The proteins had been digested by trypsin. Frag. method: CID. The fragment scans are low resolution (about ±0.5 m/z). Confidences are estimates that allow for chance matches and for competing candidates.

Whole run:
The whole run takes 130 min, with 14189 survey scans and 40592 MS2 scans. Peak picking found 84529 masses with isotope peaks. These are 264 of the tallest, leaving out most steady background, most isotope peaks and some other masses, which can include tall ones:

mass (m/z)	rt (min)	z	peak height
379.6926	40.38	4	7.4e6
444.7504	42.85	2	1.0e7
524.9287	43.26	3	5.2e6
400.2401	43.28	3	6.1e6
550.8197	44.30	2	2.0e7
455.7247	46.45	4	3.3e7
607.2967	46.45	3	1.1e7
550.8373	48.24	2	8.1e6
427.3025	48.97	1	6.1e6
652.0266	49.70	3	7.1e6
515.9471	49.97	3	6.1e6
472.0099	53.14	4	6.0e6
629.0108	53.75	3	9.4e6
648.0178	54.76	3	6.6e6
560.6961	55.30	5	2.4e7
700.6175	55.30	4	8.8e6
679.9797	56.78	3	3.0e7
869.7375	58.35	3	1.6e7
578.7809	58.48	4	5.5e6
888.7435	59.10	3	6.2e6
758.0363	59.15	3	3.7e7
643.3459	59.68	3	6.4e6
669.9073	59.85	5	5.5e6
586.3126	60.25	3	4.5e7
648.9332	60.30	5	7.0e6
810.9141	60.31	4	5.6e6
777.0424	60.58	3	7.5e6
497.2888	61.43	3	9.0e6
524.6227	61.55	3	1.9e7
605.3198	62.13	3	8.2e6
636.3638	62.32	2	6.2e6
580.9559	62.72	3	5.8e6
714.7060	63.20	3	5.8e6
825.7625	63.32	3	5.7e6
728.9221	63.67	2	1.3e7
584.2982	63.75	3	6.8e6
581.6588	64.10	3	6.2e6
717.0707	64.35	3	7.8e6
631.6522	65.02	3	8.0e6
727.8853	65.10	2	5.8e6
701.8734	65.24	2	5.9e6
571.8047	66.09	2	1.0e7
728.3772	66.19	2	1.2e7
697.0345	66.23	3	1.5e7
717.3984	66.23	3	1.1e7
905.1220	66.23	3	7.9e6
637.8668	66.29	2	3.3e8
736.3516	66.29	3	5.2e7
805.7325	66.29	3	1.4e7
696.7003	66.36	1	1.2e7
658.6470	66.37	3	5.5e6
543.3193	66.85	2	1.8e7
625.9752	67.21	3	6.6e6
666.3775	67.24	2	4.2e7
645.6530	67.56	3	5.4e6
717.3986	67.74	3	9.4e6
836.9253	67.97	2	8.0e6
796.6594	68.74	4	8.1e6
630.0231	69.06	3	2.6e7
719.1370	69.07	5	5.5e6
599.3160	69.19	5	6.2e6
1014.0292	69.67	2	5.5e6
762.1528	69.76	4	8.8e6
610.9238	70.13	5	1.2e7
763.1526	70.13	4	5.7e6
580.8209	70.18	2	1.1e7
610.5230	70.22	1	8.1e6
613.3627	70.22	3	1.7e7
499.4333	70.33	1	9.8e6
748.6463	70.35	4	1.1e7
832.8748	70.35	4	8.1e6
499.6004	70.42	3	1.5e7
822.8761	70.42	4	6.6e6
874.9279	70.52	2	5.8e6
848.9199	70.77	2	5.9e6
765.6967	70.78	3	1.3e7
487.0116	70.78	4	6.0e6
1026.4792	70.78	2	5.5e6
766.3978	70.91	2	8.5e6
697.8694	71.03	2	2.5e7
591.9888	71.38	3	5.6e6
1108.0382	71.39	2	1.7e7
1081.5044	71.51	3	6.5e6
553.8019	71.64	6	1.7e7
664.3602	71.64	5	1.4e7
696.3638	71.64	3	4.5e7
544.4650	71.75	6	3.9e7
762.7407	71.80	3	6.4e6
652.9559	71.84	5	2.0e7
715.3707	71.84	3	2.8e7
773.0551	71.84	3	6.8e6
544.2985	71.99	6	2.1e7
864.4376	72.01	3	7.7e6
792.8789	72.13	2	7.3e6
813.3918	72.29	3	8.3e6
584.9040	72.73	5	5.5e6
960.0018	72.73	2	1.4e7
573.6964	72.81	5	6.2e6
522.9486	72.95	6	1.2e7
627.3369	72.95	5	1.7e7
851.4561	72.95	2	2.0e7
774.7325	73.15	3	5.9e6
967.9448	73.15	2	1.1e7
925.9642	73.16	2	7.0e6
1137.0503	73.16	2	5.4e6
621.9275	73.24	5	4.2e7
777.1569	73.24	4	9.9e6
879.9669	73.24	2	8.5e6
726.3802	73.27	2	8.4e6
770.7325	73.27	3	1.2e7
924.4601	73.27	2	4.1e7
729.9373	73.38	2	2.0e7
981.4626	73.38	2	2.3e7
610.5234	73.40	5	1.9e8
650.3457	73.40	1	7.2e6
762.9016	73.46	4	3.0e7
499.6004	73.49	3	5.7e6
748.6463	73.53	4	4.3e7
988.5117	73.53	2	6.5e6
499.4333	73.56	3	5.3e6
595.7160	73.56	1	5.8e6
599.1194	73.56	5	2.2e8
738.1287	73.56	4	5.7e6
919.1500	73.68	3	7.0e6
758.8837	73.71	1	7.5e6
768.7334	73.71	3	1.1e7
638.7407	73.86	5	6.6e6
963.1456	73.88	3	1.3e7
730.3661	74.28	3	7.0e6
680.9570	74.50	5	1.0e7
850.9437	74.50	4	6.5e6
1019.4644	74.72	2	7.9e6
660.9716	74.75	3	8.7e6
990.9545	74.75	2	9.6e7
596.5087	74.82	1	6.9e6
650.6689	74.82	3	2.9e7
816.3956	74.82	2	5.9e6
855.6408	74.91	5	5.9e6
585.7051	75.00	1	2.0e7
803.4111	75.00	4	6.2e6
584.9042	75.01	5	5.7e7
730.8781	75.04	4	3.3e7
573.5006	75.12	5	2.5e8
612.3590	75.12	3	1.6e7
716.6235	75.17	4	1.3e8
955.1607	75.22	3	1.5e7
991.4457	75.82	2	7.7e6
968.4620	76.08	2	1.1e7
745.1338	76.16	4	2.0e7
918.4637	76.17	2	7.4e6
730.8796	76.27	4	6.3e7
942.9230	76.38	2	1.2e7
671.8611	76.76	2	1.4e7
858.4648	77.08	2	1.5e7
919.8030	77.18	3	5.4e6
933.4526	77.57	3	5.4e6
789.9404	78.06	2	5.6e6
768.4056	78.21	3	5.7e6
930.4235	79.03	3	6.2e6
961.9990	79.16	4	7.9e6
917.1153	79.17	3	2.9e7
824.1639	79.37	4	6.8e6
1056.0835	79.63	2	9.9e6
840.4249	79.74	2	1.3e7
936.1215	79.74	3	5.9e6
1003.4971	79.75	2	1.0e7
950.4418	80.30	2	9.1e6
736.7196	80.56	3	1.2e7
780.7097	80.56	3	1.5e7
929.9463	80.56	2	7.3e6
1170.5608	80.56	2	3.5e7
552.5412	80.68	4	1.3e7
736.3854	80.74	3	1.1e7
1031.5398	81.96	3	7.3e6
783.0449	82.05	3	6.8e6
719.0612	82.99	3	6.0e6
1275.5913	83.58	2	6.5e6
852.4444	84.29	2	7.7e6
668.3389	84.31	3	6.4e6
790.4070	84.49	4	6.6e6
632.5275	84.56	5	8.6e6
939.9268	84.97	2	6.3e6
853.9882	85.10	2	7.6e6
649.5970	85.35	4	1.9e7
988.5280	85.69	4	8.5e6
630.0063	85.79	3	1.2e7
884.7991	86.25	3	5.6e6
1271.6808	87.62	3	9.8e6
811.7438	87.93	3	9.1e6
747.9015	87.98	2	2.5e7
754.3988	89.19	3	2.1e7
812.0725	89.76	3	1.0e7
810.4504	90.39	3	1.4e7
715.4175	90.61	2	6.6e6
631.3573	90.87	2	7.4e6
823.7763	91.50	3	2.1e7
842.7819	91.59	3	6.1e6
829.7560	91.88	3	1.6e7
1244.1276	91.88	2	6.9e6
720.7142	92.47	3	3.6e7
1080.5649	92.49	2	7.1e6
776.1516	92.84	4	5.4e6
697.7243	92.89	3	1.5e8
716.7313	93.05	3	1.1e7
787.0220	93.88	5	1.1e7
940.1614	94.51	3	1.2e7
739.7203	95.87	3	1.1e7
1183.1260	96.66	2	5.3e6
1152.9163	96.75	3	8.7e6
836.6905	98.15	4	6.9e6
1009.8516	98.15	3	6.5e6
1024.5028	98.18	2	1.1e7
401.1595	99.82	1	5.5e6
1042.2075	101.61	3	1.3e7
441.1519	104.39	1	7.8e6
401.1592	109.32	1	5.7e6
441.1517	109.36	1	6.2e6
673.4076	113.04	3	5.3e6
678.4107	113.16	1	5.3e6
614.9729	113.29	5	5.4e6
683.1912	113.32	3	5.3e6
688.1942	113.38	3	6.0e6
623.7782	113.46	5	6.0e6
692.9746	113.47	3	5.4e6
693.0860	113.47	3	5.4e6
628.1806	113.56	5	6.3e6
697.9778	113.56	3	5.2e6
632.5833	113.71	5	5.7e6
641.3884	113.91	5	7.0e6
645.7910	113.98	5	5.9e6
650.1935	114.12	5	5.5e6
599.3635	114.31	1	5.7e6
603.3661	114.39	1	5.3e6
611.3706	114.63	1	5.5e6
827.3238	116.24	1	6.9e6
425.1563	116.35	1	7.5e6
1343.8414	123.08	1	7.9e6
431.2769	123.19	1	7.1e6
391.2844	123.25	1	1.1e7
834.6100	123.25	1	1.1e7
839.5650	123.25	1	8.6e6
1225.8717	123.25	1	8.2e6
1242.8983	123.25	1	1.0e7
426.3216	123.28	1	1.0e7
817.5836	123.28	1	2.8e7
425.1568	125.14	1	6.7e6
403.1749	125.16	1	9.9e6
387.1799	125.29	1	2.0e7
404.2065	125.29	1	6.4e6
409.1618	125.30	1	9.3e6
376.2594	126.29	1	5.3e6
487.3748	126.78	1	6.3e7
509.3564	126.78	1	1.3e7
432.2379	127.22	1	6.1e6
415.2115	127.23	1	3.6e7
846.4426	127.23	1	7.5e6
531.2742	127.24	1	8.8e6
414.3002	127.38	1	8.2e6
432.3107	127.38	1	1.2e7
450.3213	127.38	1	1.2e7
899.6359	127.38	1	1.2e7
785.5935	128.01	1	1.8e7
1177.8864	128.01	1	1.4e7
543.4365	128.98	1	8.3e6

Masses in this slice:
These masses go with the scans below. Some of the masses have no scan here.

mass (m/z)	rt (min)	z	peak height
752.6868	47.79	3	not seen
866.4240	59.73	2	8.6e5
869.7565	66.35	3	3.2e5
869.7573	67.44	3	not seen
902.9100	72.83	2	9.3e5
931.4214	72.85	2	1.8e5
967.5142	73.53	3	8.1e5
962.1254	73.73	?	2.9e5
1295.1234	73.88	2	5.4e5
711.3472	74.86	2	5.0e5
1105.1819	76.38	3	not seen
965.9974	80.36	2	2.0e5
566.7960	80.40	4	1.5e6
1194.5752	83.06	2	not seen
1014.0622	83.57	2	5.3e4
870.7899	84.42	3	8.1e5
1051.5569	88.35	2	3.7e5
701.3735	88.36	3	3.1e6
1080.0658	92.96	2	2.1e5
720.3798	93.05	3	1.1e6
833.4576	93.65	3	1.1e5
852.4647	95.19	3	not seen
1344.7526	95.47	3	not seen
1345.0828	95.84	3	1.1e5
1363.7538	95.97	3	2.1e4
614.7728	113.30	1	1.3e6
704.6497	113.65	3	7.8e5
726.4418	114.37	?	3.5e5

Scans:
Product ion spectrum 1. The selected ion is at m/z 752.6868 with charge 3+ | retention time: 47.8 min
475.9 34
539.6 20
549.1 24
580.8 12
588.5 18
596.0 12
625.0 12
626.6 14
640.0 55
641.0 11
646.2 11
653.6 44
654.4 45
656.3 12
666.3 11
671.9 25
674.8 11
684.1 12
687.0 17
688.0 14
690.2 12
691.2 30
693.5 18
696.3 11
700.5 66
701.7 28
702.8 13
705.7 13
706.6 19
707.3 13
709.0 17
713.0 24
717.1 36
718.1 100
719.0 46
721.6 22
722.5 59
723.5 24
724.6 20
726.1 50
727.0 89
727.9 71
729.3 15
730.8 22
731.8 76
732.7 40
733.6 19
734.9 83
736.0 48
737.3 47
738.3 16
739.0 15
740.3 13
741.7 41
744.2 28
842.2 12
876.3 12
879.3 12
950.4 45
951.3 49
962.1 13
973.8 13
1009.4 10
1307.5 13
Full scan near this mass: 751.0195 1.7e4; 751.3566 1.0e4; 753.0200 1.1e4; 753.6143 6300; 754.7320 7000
Assigned peaks: y5 = 690.2, y7 +PY = 950.4, y7++ = 475.9, y9++ +PL = 580.8, b8 = 1009.4, b9++ +S = 549.1, b11++ +PL = 653.6, b10-H2O++ = 588.5, b12-H2O++ = 693.5
Assignment: (cam)-FEAC(cam)HHAVSPLPYLQNC(cam)R
Confidence: speculative

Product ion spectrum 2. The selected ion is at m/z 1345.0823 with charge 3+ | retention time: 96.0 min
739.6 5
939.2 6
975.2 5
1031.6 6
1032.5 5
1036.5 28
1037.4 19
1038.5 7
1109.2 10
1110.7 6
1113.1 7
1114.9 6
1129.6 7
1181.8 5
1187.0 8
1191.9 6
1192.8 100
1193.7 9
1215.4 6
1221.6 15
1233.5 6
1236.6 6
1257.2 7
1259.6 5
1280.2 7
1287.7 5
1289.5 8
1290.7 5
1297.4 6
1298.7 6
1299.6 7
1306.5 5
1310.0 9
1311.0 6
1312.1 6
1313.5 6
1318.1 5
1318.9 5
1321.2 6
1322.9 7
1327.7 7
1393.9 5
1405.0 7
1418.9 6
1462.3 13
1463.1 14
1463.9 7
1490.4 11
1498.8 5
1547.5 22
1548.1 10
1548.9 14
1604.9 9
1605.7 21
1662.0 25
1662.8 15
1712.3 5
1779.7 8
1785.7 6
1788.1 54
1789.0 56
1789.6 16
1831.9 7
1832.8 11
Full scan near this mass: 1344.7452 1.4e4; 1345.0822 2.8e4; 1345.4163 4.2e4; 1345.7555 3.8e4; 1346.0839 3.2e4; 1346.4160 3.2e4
Assigned peaks: y10 = 1036.5, y12 +SL = 1236.6, y14++ +LK = 739.6, y19++ = 1031.6, y20++ +Y = 1113.1, y25++ = 1418.9, y26++ +S = 1462.3, y29++ +DGL = 1604.9, y33++ = 1788.1, y33+++ = 1192.8, y34+++ +S = 1221.6, b28++ = 1498.8, y23-H2O++ = 1289.5, b16-NH3 = 1548.9, b29++ or y28++ = 1547.5, y10 13C = 1037.4
Assignment: LGSLSPGVLDGLSQLQELYLQNNDLKSLPPGLLLPTTK at M+1
Confidence: good

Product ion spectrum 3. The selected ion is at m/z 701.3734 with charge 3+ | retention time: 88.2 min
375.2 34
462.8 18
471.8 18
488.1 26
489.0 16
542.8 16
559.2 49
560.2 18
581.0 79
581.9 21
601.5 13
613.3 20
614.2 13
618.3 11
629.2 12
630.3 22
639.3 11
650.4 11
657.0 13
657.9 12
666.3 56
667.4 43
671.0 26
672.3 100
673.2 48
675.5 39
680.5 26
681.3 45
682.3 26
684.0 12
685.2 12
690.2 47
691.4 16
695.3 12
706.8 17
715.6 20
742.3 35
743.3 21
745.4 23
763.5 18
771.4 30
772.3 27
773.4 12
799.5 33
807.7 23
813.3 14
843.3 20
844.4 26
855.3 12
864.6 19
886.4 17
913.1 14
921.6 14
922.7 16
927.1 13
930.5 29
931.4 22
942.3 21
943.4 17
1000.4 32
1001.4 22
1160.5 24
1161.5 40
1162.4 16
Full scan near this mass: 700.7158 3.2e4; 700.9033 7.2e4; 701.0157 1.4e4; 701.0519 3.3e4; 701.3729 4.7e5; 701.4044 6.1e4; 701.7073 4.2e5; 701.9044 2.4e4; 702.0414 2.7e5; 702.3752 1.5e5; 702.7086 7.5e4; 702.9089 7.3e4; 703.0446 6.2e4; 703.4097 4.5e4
Assigned peaks: y3 +LDK = 375.2, y4 +L = 488.1, y5 +A = 559.2, y6 +L = 672.3, y7 +V = 771.4, y8 +D = 886.4, y9 +N = 1000.4, y10 +C(cam) = 1160.5, y10++ = 581.0, y11++ +V = 630.3, y12++ +T = 681.3, y13++ +E = 745.4, y16++ +KEL = 930.5, b5 = 613.3, b6 +E = 742.3, b7 +T = 843.3, b8 +V = 942.3, b8++ = 471.8, b11++ +C(cam)ND = 666.3, b15++ = 864.6, b9-H2O++ = 542.8, b15-H2O++ = 855.3, p-H2O+++ = 695.3, y5 13C = 560.2, y6 13C = 673.2, b6 13C = 743.3, y9 13C = 1001.4
Assignment: IEKELETVC(cam)NDVLALLDK
Confidence: firm

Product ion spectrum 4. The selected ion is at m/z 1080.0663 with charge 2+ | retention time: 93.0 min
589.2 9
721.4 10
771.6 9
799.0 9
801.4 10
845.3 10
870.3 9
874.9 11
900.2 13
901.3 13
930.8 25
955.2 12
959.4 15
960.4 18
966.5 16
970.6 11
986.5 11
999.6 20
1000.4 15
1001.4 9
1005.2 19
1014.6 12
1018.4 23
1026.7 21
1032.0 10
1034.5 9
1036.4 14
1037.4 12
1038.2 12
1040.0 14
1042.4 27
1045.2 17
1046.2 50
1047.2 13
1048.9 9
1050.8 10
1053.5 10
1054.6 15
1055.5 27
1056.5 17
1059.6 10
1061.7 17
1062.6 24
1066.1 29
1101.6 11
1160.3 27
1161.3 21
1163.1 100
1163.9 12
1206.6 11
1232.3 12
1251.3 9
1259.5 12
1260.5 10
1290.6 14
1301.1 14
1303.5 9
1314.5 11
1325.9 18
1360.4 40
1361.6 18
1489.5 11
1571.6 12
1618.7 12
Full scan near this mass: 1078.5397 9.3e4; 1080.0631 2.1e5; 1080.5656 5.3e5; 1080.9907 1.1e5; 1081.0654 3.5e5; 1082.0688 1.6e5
Assigned peaks: y9 = 1000.4, y10 +C(cam) = 1160.3, y11 +V = 1259.5, y12 +T = 1360.4, y13 +E = 1489.5, b7 = 900.2, y9 13C = 1001.4, y10 13C = 1161.3, y11 13C = 1260.5, y12 13C = 1361.6
Assignment: (cam)-IEKELETVC(cam)NDVLALLDK
Confidence: speculative

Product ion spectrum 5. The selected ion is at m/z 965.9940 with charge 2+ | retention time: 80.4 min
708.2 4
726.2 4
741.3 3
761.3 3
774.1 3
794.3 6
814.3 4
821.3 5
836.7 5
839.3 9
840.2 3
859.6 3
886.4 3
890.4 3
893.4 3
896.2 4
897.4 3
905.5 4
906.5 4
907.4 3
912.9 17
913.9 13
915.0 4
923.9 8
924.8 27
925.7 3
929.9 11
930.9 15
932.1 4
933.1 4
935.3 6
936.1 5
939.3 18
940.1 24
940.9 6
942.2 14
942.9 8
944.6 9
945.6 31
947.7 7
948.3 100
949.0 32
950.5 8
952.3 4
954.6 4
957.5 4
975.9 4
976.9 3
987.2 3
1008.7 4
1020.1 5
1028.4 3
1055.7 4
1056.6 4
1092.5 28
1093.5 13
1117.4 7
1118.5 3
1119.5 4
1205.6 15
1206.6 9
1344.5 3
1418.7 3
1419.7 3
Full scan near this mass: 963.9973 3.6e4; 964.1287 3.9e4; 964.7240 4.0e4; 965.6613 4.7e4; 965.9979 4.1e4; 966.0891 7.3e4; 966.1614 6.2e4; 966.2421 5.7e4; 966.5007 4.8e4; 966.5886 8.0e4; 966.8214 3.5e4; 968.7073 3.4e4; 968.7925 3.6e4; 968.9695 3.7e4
Assigned peaks: y8 = 886.4, b8 = 814.3, b10-NH3 = 1028.4
Assignment: DVTSAINLC(cam)AN(deam)GALELLR
Confidence: speculative
Competing matches: RQGSFSEDVISHKGDLR [speculative]

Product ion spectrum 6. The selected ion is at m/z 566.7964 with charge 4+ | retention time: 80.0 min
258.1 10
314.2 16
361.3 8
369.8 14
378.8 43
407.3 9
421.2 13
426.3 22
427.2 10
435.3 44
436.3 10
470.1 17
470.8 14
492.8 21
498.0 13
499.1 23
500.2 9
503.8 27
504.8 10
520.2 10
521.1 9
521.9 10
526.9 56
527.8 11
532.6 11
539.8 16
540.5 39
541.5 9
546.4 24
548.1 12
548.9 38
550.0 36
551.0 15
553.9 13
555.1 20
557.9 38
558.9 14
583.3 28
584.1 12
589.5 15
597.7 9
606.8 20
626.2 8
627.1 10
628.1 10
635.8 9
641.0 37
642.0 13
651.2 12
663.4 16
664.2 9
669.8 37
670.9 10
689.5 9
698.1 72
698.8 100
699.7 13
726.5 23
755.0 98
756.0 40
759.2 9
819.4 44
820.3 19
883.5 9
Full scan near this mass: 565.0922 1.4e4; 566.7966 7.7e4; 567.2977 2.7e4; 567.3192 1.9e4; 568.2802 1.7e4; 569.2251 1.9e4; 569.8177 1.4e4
Assigned peaks: y4 = 555.1, y8++ = 526.9, y9++ +L = 583.3, y10++ +D = 641.0, y11++ +D = 698.8, y12++ +L = 755.0, y13++ +E = 819.4, y14++ +Q = 883.5, y16+++ +LQ = 669.8, b2 +TR = 258.1, b4 +LQ = 499.1, b5 +Q = 627.1, b5++ = 314.2, b6++ +E = 378.8, b7++ +L = 435.3, b8++ +D = 492.8, b10++ +DL = 606.8, b11++ +L = 663.4, y5-NH3 = 651.2, b4 13C = 500.2
Assignment: TRLQQELDDLLVD(cam)LDHQR
Confidence: tentative
Competing matches: TRLQQELDDLLVDLDH(cam)QR [speculative]; TRLQQELDDLLVDLD(cam)HQR [speculative]

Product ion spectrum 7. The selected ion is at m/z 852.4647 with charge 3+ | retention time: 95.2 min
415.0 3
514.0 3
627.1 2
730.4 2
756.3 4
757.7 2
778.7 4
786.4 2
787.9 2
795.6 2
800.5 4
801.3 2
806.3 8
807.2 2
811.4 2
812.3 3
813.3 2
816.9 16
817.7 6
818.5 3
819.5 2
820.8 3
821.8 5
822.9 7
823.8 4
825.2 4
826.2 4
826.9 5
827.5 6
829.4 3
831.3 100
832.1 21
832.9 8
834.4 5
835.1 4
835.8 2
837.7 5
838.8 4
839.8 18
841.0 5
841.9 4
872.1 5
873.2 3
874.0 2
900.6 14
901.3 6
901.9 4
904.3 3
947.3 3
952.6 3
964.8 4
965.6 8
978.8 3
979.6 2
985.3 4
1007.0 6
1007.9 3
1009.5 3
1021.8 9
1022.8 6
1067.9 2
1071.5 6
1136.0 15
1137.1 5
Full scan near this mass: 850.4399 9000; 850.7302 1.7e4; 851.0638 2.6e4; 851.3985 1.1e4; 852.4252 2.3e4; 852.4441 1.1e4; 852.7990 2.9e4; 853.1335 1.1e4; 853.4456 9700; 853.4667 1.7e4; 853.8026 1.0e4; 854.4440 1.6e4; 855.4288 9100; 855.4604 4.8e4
Assigned peaks: y17++ = 900.6, y19++ +LE = 1021.8, y21++ +EV = 1136.0, b6 = 756.3
Assignment: (cam)-DIEVLEGMPLFAELSGNLVPVKK
Confidence: speculative

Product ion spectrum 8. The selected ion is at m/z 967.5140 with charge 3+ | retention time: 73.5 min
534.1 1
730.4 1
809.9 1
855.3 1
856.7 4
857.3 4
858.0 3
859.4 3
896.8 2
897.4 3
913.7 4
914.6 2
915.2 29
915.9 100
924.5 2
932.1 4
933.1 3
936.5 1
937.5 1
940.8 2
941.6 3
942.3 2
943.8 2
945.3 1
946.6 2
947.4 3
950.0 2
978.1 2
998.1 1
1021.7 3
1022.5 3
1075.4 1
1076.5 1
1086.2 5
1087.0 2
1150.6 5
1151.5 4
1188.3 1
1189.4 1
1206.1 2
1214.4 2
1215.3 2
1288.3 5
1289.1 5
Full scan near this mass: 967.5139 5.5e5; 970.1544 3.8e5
Assigned peaks: y18++ = 913.7, y20++ +SE = 1021.7, y21++ +E = 1086.2, y22++ +E = 1150.6, y24++ +FQ = 1288.3, b8 = 946.6, b17-H2O++ = 950.0
Assignment: VLIFQEESEIPASVFVKEPVPSAAEGK
Confidence: good

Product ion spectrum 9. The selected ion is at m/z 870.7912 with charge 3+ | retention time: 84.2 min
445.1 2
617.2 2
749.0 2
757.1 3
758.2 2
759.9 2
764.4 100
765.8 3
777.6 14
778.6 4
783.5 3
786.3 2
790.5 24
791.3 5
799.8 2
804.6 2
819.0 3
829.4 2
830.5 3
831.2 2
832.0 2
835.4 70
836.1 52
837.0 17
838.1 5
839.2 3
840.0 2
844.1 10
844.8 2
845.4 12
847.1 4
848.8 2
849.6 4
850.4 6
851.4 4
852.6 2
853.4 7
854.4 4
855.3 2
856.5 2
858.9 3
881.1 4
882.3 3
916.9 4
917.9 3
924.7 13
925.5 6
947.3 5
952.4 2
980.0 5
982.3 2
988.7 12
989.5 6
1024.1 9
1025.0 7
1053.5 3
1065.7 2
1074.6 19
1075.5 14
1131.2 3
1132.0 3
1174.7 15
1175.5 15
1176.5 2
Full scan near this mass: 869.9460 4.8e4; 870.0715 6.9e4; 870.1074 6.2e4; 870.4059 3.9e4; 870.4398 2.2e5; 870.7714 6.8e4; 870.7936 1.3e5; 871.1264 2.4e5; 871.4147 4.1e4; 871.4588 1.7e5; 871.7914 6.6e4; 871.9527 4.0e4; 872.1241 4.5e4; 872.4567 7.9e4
Assigned peaks: y12++ = 757.1, y13++ +F = 830.5, y14++ +T = 881.1, y15++ +S = 924.7, y16++ +Q = 988.7, y17++ +A = 1024.1, y18++ +T = 1074.6, y19++ +I = 1131.2, y20++ +S = 1174.7, b8 = 850.4, y20-H2O+++ = 777.6, b8 13C = 851.4
Assignment: VYSITAQSTFNDLQDLREQILR
Confidence: good

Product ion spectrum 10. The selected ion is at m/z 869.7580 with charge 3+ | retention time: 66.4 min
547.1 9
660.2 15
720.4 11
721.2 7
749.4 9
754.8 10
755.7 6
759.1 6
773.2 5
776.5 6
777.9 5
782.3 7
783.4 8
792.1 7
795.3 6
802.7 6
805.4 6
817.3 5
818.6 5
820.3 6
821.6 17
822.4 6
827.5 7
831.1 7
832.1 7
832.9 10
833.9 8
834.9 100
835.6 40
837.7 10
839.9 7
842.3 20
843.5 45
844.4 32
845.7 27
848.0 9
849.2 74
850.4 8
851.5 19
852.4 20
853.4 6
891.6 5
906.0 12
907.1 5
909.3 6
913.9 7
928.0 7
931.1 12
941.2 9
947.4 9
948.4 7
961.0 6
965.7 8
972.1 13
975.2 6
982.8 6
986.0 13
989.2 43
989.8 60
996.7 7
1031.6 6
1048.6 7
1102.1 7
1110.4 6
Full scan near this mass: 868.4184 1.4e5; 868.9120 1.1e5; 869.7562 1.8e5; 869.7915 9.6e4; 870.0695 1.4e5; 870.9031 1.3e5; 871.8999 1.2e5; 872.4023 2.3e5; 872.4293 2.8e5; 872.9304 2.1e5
Assigned peaks: none made
Assignment: not identified

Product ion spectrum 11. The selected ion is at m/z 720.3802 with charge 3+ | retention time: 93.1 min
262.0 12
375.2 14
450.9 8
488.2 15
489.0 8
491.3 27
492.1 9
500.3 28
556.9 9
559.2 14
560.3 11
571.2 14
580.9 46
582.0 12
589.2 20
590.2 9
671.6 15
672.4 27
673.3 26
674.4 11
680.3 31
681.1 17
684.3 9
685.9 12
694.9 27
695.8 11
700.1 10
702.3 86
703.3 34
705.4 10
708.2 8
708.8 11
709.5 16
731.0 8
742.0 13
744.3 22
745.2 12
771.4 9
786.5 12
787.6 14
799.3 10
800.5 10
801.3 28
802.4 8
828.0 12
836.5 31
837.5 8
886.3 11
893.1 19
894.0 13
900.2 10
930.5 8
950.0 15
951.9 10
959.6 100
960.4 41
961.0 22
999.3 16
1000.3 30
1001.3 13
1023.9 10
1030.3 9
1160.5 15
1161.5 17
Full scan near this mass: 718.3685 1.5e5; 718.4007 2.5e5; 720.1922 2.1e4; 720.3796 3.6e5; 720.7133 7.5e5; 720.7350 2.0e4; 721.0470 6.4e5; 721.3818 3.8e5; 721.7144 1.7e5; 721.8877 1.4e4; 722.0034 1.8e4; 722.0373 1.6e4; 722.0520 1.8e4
Relative to scan 3, the neutral mass is about 57.02 Da heavier. Recurring here: that scan's y3, y4, y5, y6, y9, y10, y10++ and y16++. Shifted by that mass, divided by the ion's charge: scan 3's b6 to 799.3, b8++ to 500.3, b11++ to 694.9, b15++ to 893.1.
Assigned peaks: y2 +DK = 262.0, y3 +L = 375.2, y4 +L = 488.2, y5 +A = 559.2, y6 +L = 672.4, y9 +NDV = 1000.3, y10 +C(cam) = 1160.5, y10++ = 580.9, y16++ = 930.5, b6 = 799.3, b7++ +T = 450.9, b8++ +V = 500.3, b11++ +C(cam)ND = 694.9, b12++ +V = 744.3, b14++ +LA = 836.5, b15++ +L = 893.1, b16++ +L = 950.0, b11-H2O++ = 685.9, y7 or a6 = 771.4, y9 13C = 1001.3
Assignment: (cam)-IEKELETVC(cam)NDVLALLDK
Confidence: tentative
Competing matches: IE(cam)KELETVC(cam)NDVLALLDK [speculative]

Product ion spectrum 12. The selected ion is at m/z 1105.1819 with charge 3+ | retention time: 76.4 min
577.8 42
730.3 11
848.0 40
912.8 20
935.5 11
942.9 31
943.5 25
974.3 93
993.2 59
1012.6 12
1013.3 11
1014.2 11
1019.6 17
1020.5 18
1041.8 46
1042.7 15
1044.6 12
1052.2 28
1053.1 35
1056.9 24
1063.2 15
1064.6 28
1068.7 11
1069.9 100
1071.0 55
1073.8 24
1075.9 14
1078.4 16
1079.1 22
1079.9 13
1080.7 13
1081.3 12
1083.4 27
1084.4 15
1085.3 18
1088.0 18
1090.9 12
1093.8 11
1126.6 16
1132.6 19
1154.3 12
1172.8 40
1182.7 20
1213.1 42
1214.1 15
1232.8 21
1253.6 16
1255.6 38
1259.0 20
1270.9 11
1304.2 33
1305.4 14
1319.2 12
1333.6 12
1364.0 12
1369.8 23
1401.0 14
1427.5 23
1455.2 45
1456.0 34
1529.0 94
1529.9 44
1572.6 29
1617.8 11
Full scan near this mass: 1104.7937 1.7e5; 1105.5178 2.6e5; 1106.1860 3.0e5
Assigned peaks: y6 = 730.3, y10 = 1154.3, y10++ = 577.8, y11 +T = 1255.6, y15++ = 848.0, y16++ +E = 912.8, y18++ +EE = 1041.8, y19++ +V = 1090.9, y20++ +A = 1126.6, y26++ = 1455.2, y27++ +F = 1529.0, y27+++ = 1019.6, y28++ +S = 1572.6, b19++ = 1080.7, y8-NH3 = 943.5, a12 = 1333.6
Assignment: (cam)-LSFGDDIEQAVEEEPVQDTPPTELHFGEK
Confidence: speculative

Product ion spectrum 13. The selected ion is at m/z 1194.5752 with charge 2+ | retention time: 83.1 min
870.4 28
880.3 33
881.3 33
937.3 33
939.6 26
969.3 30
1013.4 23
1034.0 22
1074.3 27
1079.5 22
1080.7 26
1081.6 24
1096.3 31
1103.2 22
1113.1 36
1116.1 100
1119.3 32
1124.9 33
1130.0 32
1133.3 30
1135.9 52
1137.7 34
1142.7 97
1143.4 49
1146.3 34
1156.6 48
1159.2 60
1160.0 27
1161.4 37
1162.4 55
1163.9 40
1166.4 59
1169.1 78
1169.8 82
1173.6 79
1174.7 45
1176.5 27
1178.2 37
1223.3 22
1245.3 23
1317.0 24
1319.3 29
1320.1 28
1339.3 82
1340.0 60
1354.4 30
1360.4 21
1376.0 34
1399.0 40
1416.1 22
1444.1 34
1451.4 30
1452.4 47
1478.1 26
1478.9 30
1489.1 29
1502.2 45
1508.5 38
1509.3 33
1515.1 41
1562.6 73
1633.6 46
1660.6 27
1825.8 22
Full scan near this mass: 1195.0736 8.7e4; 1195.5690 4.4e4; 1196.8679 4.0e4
Assigned peaks: y8 = 881.3, y10 +DF = 1143.4, y12 +PN = 1354.4, y13 +P = 1451.4, y14 +G = 1508.5, y21++ = 1130.0, b8 = 880.3, b9 +G = 937.3, b13 = 1360.4, y14 13C = 1509.3
Assignment: ERIPEALAGPPNDFGLFLSDDD
Confidence: tentative

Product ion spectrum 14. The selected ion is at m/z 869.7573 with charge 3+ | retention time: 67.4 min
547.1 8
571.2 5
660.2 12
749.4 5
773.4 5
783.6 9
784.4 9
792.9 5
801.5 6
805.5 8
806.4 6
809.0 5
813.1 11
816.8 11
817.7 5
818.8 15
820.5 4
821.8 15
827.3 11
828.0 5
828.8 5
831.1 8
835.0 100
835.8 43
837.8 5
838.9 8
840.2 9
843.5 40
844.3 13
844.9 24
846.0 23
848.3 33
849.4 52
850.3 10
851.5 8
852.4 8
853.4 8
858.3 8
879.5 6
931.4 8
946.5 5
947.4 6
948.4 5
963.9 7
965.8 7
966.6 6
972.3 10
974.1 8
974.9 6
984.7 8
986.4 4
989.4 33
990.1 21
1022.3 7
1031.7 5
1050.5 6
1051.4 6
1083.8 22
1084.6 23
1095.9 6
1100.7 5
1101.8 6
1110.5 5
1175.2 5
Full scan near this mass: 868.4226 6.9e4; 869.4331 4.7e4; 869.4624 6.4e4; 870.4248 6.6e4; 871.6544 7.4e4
Assigned peaks: y5 = 660.2, y6 +I = 773.4, y8 +SS = 947.4, y9 +Y = 1110.5, y13++ = 783.6, y21+++ = 827.3, b13++ = 749.4, b14++ +Y = 831.1, y7-NH3 = 843.5
Assignment: QAQVKEN(deam)ENVINEYSSILEDQR
Confidence: speculative
Competing matches: QAQVKENEN(deam)VINEYSSILEDQR [speculative]; QAQ(deam)VKENENVINEYSSILEDQR [speculative]

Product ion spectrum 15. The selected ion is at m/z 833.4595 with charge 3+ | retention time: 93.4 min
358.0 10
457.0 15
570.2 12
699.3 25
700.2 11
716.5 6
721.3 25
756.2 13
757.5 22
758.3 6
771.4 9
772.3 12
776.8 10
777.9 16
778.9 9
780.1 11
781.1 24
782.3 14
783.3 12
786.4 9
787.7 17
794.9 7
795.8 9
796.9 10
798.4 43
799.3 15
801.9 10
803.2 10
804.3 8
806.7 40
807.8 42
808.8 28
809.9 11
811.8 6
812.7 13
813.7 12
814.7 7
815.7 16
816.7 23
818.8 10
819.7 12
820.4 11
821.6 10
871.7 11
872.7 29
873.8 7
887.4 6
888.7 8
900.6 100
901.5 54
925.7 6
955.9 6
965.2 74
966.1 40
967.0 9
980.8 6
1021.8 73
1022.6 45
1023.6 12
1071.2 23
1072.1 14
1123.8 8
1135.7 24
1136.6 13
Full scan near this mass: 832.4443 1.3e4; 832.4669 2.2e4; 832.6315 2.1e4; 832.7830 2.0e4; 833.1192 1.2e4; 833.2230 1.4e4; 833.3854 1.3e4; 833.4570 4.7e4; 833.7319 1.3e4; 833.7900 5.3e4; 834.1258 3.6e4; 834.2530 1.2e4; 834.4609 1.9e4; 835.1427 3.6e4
Assigned peaks: y14++ = 758.3, y15++ +P = 806.7, y17++ +GM = 900.6, y19++ +LE = 1021.8, y20++ +V = 1071.2, y21++ +E = 1135.7, b3 +DIE = 358.0, b6 +VLE = 699.3, b7 +G = 756.2, b8 +M = 887.4, b5 or y5 = 570.2, y18++ or b18++ = 965.2, b6 13C = 700.2
Assignment: DIEVLEGMPLFAELSGNLVPVKK
Confidence: good

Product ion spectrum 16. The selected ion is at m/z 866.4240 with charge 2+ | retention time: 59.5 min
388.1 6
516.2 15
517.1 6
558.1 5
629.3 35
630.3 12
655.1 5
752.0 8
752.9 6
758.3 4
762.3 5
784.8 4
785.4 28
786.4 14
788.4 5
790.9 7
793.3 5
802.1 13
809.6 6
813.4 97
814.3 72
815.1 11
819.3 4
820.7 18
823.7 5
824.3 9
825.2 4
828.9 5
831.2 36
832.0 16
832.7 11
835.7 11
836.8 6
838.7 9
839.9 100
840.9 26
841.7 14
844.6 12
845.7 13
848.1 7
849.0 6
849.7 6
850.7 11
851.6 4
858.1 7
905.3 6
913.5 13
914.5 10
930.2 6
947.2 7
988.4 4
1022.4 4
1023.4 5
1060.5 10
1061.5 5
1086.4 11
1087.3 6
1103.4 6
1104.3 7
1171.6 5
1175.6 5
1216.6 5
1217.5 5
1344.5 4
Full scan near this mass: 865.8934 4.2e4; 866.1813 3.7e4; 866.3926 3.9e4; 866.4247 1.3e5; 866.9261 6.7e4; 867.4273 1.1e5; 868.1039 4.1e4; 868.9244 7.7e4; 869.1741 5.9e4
Assigned peaks: y3 +NVR = 388.1, y4 +Q = 516.2, y5 +L = 629.3, y7 +GV = 785.4, y8 +Q = 913.5, y9 +F = 1060.5, y13++ = 752.0, b5 = 558.1, b7 +NF = 819.3, b8 +Q = 947.2, b10 +GV = 1103.4, b11 +L = 1216.6, b12 +Q = 1344.5, b8-NH3 = 930.2, b10-NH3 = 1086.4, y4 13C = 517.1, y5 13C = 630.3, y7 13C = 786.4, y9 13C = 1061.5, b10-NH3 13C = 1087.3, b11 13C = 1217.5
Assignment: (cam)-GDVNDNFQGVLQNVR
Confidence: fair
Competing matches: GD(cam)VNDNFQGVLQNVR [speculative]; GDVND(cam)NFQGVLQNVR [speculative]

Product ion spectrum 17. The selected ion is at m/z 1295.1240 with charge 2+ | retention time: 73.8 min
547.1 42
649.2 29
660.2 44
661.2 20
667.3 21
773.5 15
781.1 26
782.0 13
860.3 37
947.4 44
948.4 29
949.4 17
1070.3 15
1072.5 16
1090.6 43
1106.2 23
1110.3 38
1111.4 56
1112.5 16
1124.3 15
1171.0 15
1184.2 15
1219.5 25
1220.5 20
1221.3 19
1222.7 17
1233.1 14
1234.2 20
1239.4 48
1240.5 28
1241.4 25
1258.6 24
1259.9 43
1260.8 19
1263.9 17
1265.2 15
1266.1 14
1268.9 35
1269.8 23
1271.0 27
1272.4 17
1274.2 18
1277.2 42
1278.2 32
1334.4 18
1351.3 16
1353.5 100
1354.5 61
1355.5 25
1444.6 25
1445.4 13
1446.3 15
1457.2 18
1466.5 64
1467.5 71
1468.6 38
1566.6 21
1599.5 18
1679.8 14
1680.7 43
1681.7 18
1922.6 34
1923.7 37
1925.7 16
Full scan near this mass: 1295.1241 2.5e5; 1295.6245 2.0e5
Assigned peaks: y4 = 547.1, y5 +L = 660.2, y7 +SI = 860.3, y8 +S = 947.4, y9 +Y = 1110.3, y10 +E = 1239.4, y11 +N = 1353.5, y12 +I = 1466.5, y16 = 1922.6, y18++ +KE = 1090.6, b6 = 667.3, b7 +N = 781.1, b6-H2O = 649.2, b11-NH3 = 1219.5, y5 13C = 661.2, b7 13C = 782.0, y8 13C = 948.4, b11-NH3 13C = 1220.5, y10 13C = 1240.5, y11 13C = 1354.5, y12 13C = 1467.5, y16 13C = 1923.7
Assignment: (pyro)-QAQVKENENVINEYSSILEDQR
Confidence: firm

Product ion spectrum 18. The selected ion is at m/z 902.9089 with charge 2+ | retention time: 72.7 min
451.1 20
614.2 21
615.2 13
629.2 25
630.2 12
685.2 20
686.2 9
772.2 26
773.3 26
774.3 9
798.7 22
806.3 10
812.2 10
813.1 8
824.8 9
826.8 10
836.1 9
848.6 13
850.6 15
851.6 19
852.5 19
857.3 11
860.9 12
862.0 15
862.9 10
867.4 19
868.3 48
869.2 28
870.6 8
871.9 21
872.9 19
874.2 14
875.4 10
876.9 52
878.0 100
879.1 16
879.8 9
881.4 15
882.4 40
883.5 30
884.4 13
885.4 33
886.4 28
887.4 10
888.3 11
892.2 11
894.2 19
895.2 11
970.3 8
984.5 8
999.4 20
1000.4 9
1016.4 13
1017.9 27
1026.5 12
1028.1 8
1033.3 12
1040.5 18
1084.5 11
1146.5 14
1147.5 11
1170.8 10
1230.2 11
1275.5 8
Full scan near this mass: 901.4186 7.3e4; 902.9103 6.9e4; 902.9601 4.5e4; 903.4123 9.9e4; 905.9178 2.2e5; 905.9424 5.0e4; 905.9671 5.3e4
Assigned peaks: y3 +FER = 451.1, y4 +Y = 614.2, y5 +A = 685.2, y6 +S = 772.2, y7 +L = 885.4, y8 +N = 999.4, y9 +F = 1146.5, y10 +E = 1275.5, b7 = 806.3, b9 +NL = 1033.3, y7-NH3 = 868.3, b9-NH3 = 1016.4, y7-H2O or y14++ = 867.4, y5 13C = 686.2, y7-NH3 13C = 869.2, y8 13C = 1000.4, y9 13C = 1147.5
Assignment: ANDTQEFNLSAYFER
Confidence: firm

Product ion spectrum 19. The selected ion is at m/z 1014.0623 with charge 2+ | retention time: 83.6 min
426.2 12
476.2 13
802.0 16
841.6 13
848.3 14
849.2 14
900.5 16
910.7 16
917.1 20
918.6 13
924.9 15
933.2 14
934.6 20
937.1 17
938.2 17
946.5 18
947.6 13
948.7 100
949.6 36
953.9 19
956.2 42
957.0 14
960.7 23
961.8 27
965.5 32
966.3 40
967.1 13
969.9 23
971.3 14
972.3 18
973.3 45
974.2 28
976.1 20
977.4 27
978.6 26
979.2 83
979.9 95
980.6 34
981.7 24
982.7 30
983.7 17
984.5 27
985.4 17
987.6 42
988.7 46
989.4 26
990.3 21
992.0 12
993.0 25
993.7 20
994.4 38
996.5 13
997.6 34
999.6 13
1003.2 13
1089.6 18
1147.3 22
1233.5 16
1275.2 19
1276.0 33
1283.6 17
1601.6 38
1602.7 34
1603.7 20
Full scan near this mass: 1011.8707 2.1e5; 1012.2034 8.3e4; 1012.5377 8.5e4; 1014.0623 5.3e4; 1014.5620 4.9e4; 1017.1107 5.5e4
Assigned peaks: none made
Assignment: unidentified

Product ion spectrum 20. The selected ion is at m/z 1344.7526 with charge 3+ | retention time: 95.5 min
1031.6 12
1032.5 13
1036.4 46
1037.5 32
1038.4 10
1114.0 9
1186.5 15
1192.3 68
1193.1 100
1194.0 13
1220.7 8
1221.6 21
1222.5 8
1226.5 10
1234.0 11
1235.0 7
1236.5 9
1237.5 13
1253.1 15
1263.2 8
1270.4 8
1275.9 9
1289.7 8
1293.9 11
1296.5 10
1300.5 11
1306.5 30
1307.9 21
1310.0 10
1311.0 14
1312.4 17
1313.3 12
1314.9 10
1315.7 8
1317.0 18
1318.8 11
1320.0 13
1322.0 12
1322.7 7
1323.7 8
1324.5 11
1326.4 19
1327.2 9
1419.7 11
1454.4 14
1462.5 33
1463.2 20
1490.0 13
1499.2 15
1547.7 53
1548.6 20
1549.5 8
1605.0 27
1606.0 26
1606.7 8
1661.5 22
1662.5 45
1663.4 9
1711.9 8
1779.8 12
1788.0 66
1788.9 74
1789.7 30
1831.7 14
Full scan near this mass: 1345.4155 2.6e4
Assigned peaks: y10 = 1036.4, y19++ = 1031.6, y26++ = 1462.5, y29++ +DGL = 1605.0, y30++ +L = 1661.5, y33++ +PGV = 1788.0, y33+++ = 1192.3, y34++ +S = 1831.7, b14 = 1324.5, b23++ = 1220.7, b28++ = 1499.2, b15-H2O = 1419.7, y28++ or b29++ = 1547.7, y10 13C = 1037.5
Assignment: LGSLSPGVLDGLSQLQELYLQNNDLKSLPPGLLLPTTK
Confidence: good

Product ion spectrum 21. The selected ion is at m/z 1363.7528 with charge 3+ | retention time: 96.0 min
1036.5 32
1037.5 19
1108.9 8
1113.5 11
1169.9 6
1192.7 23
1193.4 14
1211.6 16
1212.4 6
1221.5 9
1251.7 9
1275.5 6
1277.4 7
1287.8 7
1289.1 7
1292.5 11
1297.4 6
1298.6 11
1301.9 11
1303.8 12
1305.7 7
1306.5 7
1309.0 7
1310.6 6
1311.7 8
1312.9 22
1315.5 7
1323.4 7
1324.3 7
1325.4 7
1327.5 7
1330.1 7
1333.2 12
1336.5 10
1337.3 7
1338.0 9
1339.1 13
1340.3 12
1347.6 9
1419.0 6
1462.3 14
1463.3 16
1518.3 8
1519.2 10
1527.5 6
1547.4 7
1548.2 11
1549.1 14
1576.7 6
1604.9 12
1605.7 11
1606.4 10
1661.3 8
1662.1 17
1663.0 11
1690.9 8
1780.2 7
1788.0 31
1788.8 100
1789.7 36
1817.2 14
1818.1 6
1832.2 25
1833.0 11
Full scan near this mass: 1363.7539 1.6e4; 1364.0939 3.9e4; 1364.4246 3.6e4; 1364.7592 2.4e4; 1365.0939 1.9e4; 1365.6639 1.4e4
Assigned peaks: y10 = 1036.5, y20++ = 1113.5, y21++ +L = 1169.9, y23++ +QE = 1298.6, y28++ = 1547.4, y33++ = 1788.0, y34+++ +S = 1221.5, b28++ = 1527.5, y29++ or b16-H2O = 1604.9, y10 13C = 1037.5
Assignment: (cam)-LGSLSPGVLDGLSQLQELYLQNNDLKSLPPGLLLPTTK
Confidence: speculative

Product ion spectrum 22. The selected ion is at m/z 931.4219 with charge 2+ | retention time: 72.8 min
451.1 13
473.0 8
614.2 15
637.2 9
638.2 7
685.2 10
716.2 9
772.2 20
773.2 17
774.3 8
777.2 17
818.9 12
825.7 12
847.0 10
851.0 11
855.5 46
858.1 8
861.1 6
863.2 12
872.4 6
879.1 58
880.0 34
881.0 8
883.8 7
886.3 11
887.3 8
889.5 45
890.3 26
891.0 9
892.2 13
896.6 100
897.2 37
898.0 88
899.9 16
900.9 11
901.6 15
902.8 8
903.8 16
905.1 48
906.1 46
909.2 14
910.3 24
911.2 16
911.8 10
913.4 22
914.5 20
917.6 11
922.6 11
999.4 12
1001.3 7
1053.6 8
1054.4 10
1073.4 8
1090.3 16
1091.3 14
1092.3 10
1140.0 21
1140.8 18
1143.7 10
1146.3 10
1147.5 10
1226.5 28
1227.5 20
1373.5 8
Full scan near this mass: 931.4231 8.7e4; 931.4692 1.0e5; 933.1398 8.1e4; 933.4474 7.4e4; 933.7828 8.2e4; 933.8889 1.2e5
Assigned peaks: y3 +FER = 451.1, y4 +Y = 614.2, y5 +A = 685.2, y6 +S = 772.2, y8 +NL = 999.4, b6 = 716.2, b7 +F = 863.2, b9 +NL = 1090.3, b9-NH3 = 1073.4, p-H2O++ = 922.6, b9 13C = 1091.3
Assignment: (cam)-ANDTQEFNLSAYFER
Confidence: speculative

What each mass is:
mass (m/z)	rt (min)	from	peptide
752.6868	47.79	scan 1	(cam)-FEAC(cam)HHAVSPLPYLQNC(cam)R (only a guess)
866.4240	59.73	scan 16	(cam)-GDVNDNFQGVLQNVR (uncertain)
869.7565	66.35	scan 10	unknown
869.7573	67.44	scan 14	QAQVKEN(deam)ENVINEYSSILEDQR (only a guess)
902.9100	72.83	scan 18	ANDTQEFNLSAYFER
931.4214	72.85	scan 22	(cam)-ANDTQEFNLSAYFER (only a guess)
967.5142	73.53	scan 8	VLIFQEESEIPASVFVKEPVPSAAEGK
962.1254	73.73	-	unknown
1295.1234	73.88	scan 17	(pyro)-QAQVKENENVINEYSSILEDQR
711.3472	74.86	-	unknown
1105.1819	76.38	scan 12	(cam)-LSFGDDIEQAVEEEPVQDTPPTELHFGEK (only a guess)
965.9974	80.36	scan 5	DVTSAINLC(cam)AN(deam)GALELLR (only a guess)
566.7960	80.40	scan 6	TRLQQELDDLLVD(cam)LDHQR (only a guess)
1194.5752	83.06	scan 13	ERIPEALAGPPNDFGLFLSDDD (only a guess)
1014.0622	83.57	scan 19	unknown
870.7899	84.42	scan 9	VYSITAQSTFNDLQDLREQILR
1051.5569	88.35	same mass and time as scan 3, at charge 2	IEKELETVC(cam)NDVLALLDK
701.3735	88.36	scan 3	IEKELETVC(cam)NDVLALLDK
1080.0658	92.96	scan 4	(cam)-IEKELETVC(cam)NDVLALLDK (only a guess)
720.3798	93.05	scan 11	(cam)-IEKELETVC(cam)NDVLALLDK (uncertain)
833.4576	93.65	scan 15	DIEVLEGMPLFAELSGNLVPVKK
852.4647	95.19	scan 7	(cam)-DIEVLEGMPLFAELSGNLVPVKK (only a guess)
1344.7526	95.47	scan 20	LGSLSPGVLDGLSQLQELYLQNNDLKSLPPGLLLPTTK
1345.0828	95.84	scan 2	LGSLSPGVLDGLSQLQELYLQNNDLKSLPPGLLLPTTK at M+1
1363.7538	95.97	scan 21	(cam)-LGSLSPGVLDGLSQLQELYLQNNDLKSLPPGLLLPTTK (only a guess)
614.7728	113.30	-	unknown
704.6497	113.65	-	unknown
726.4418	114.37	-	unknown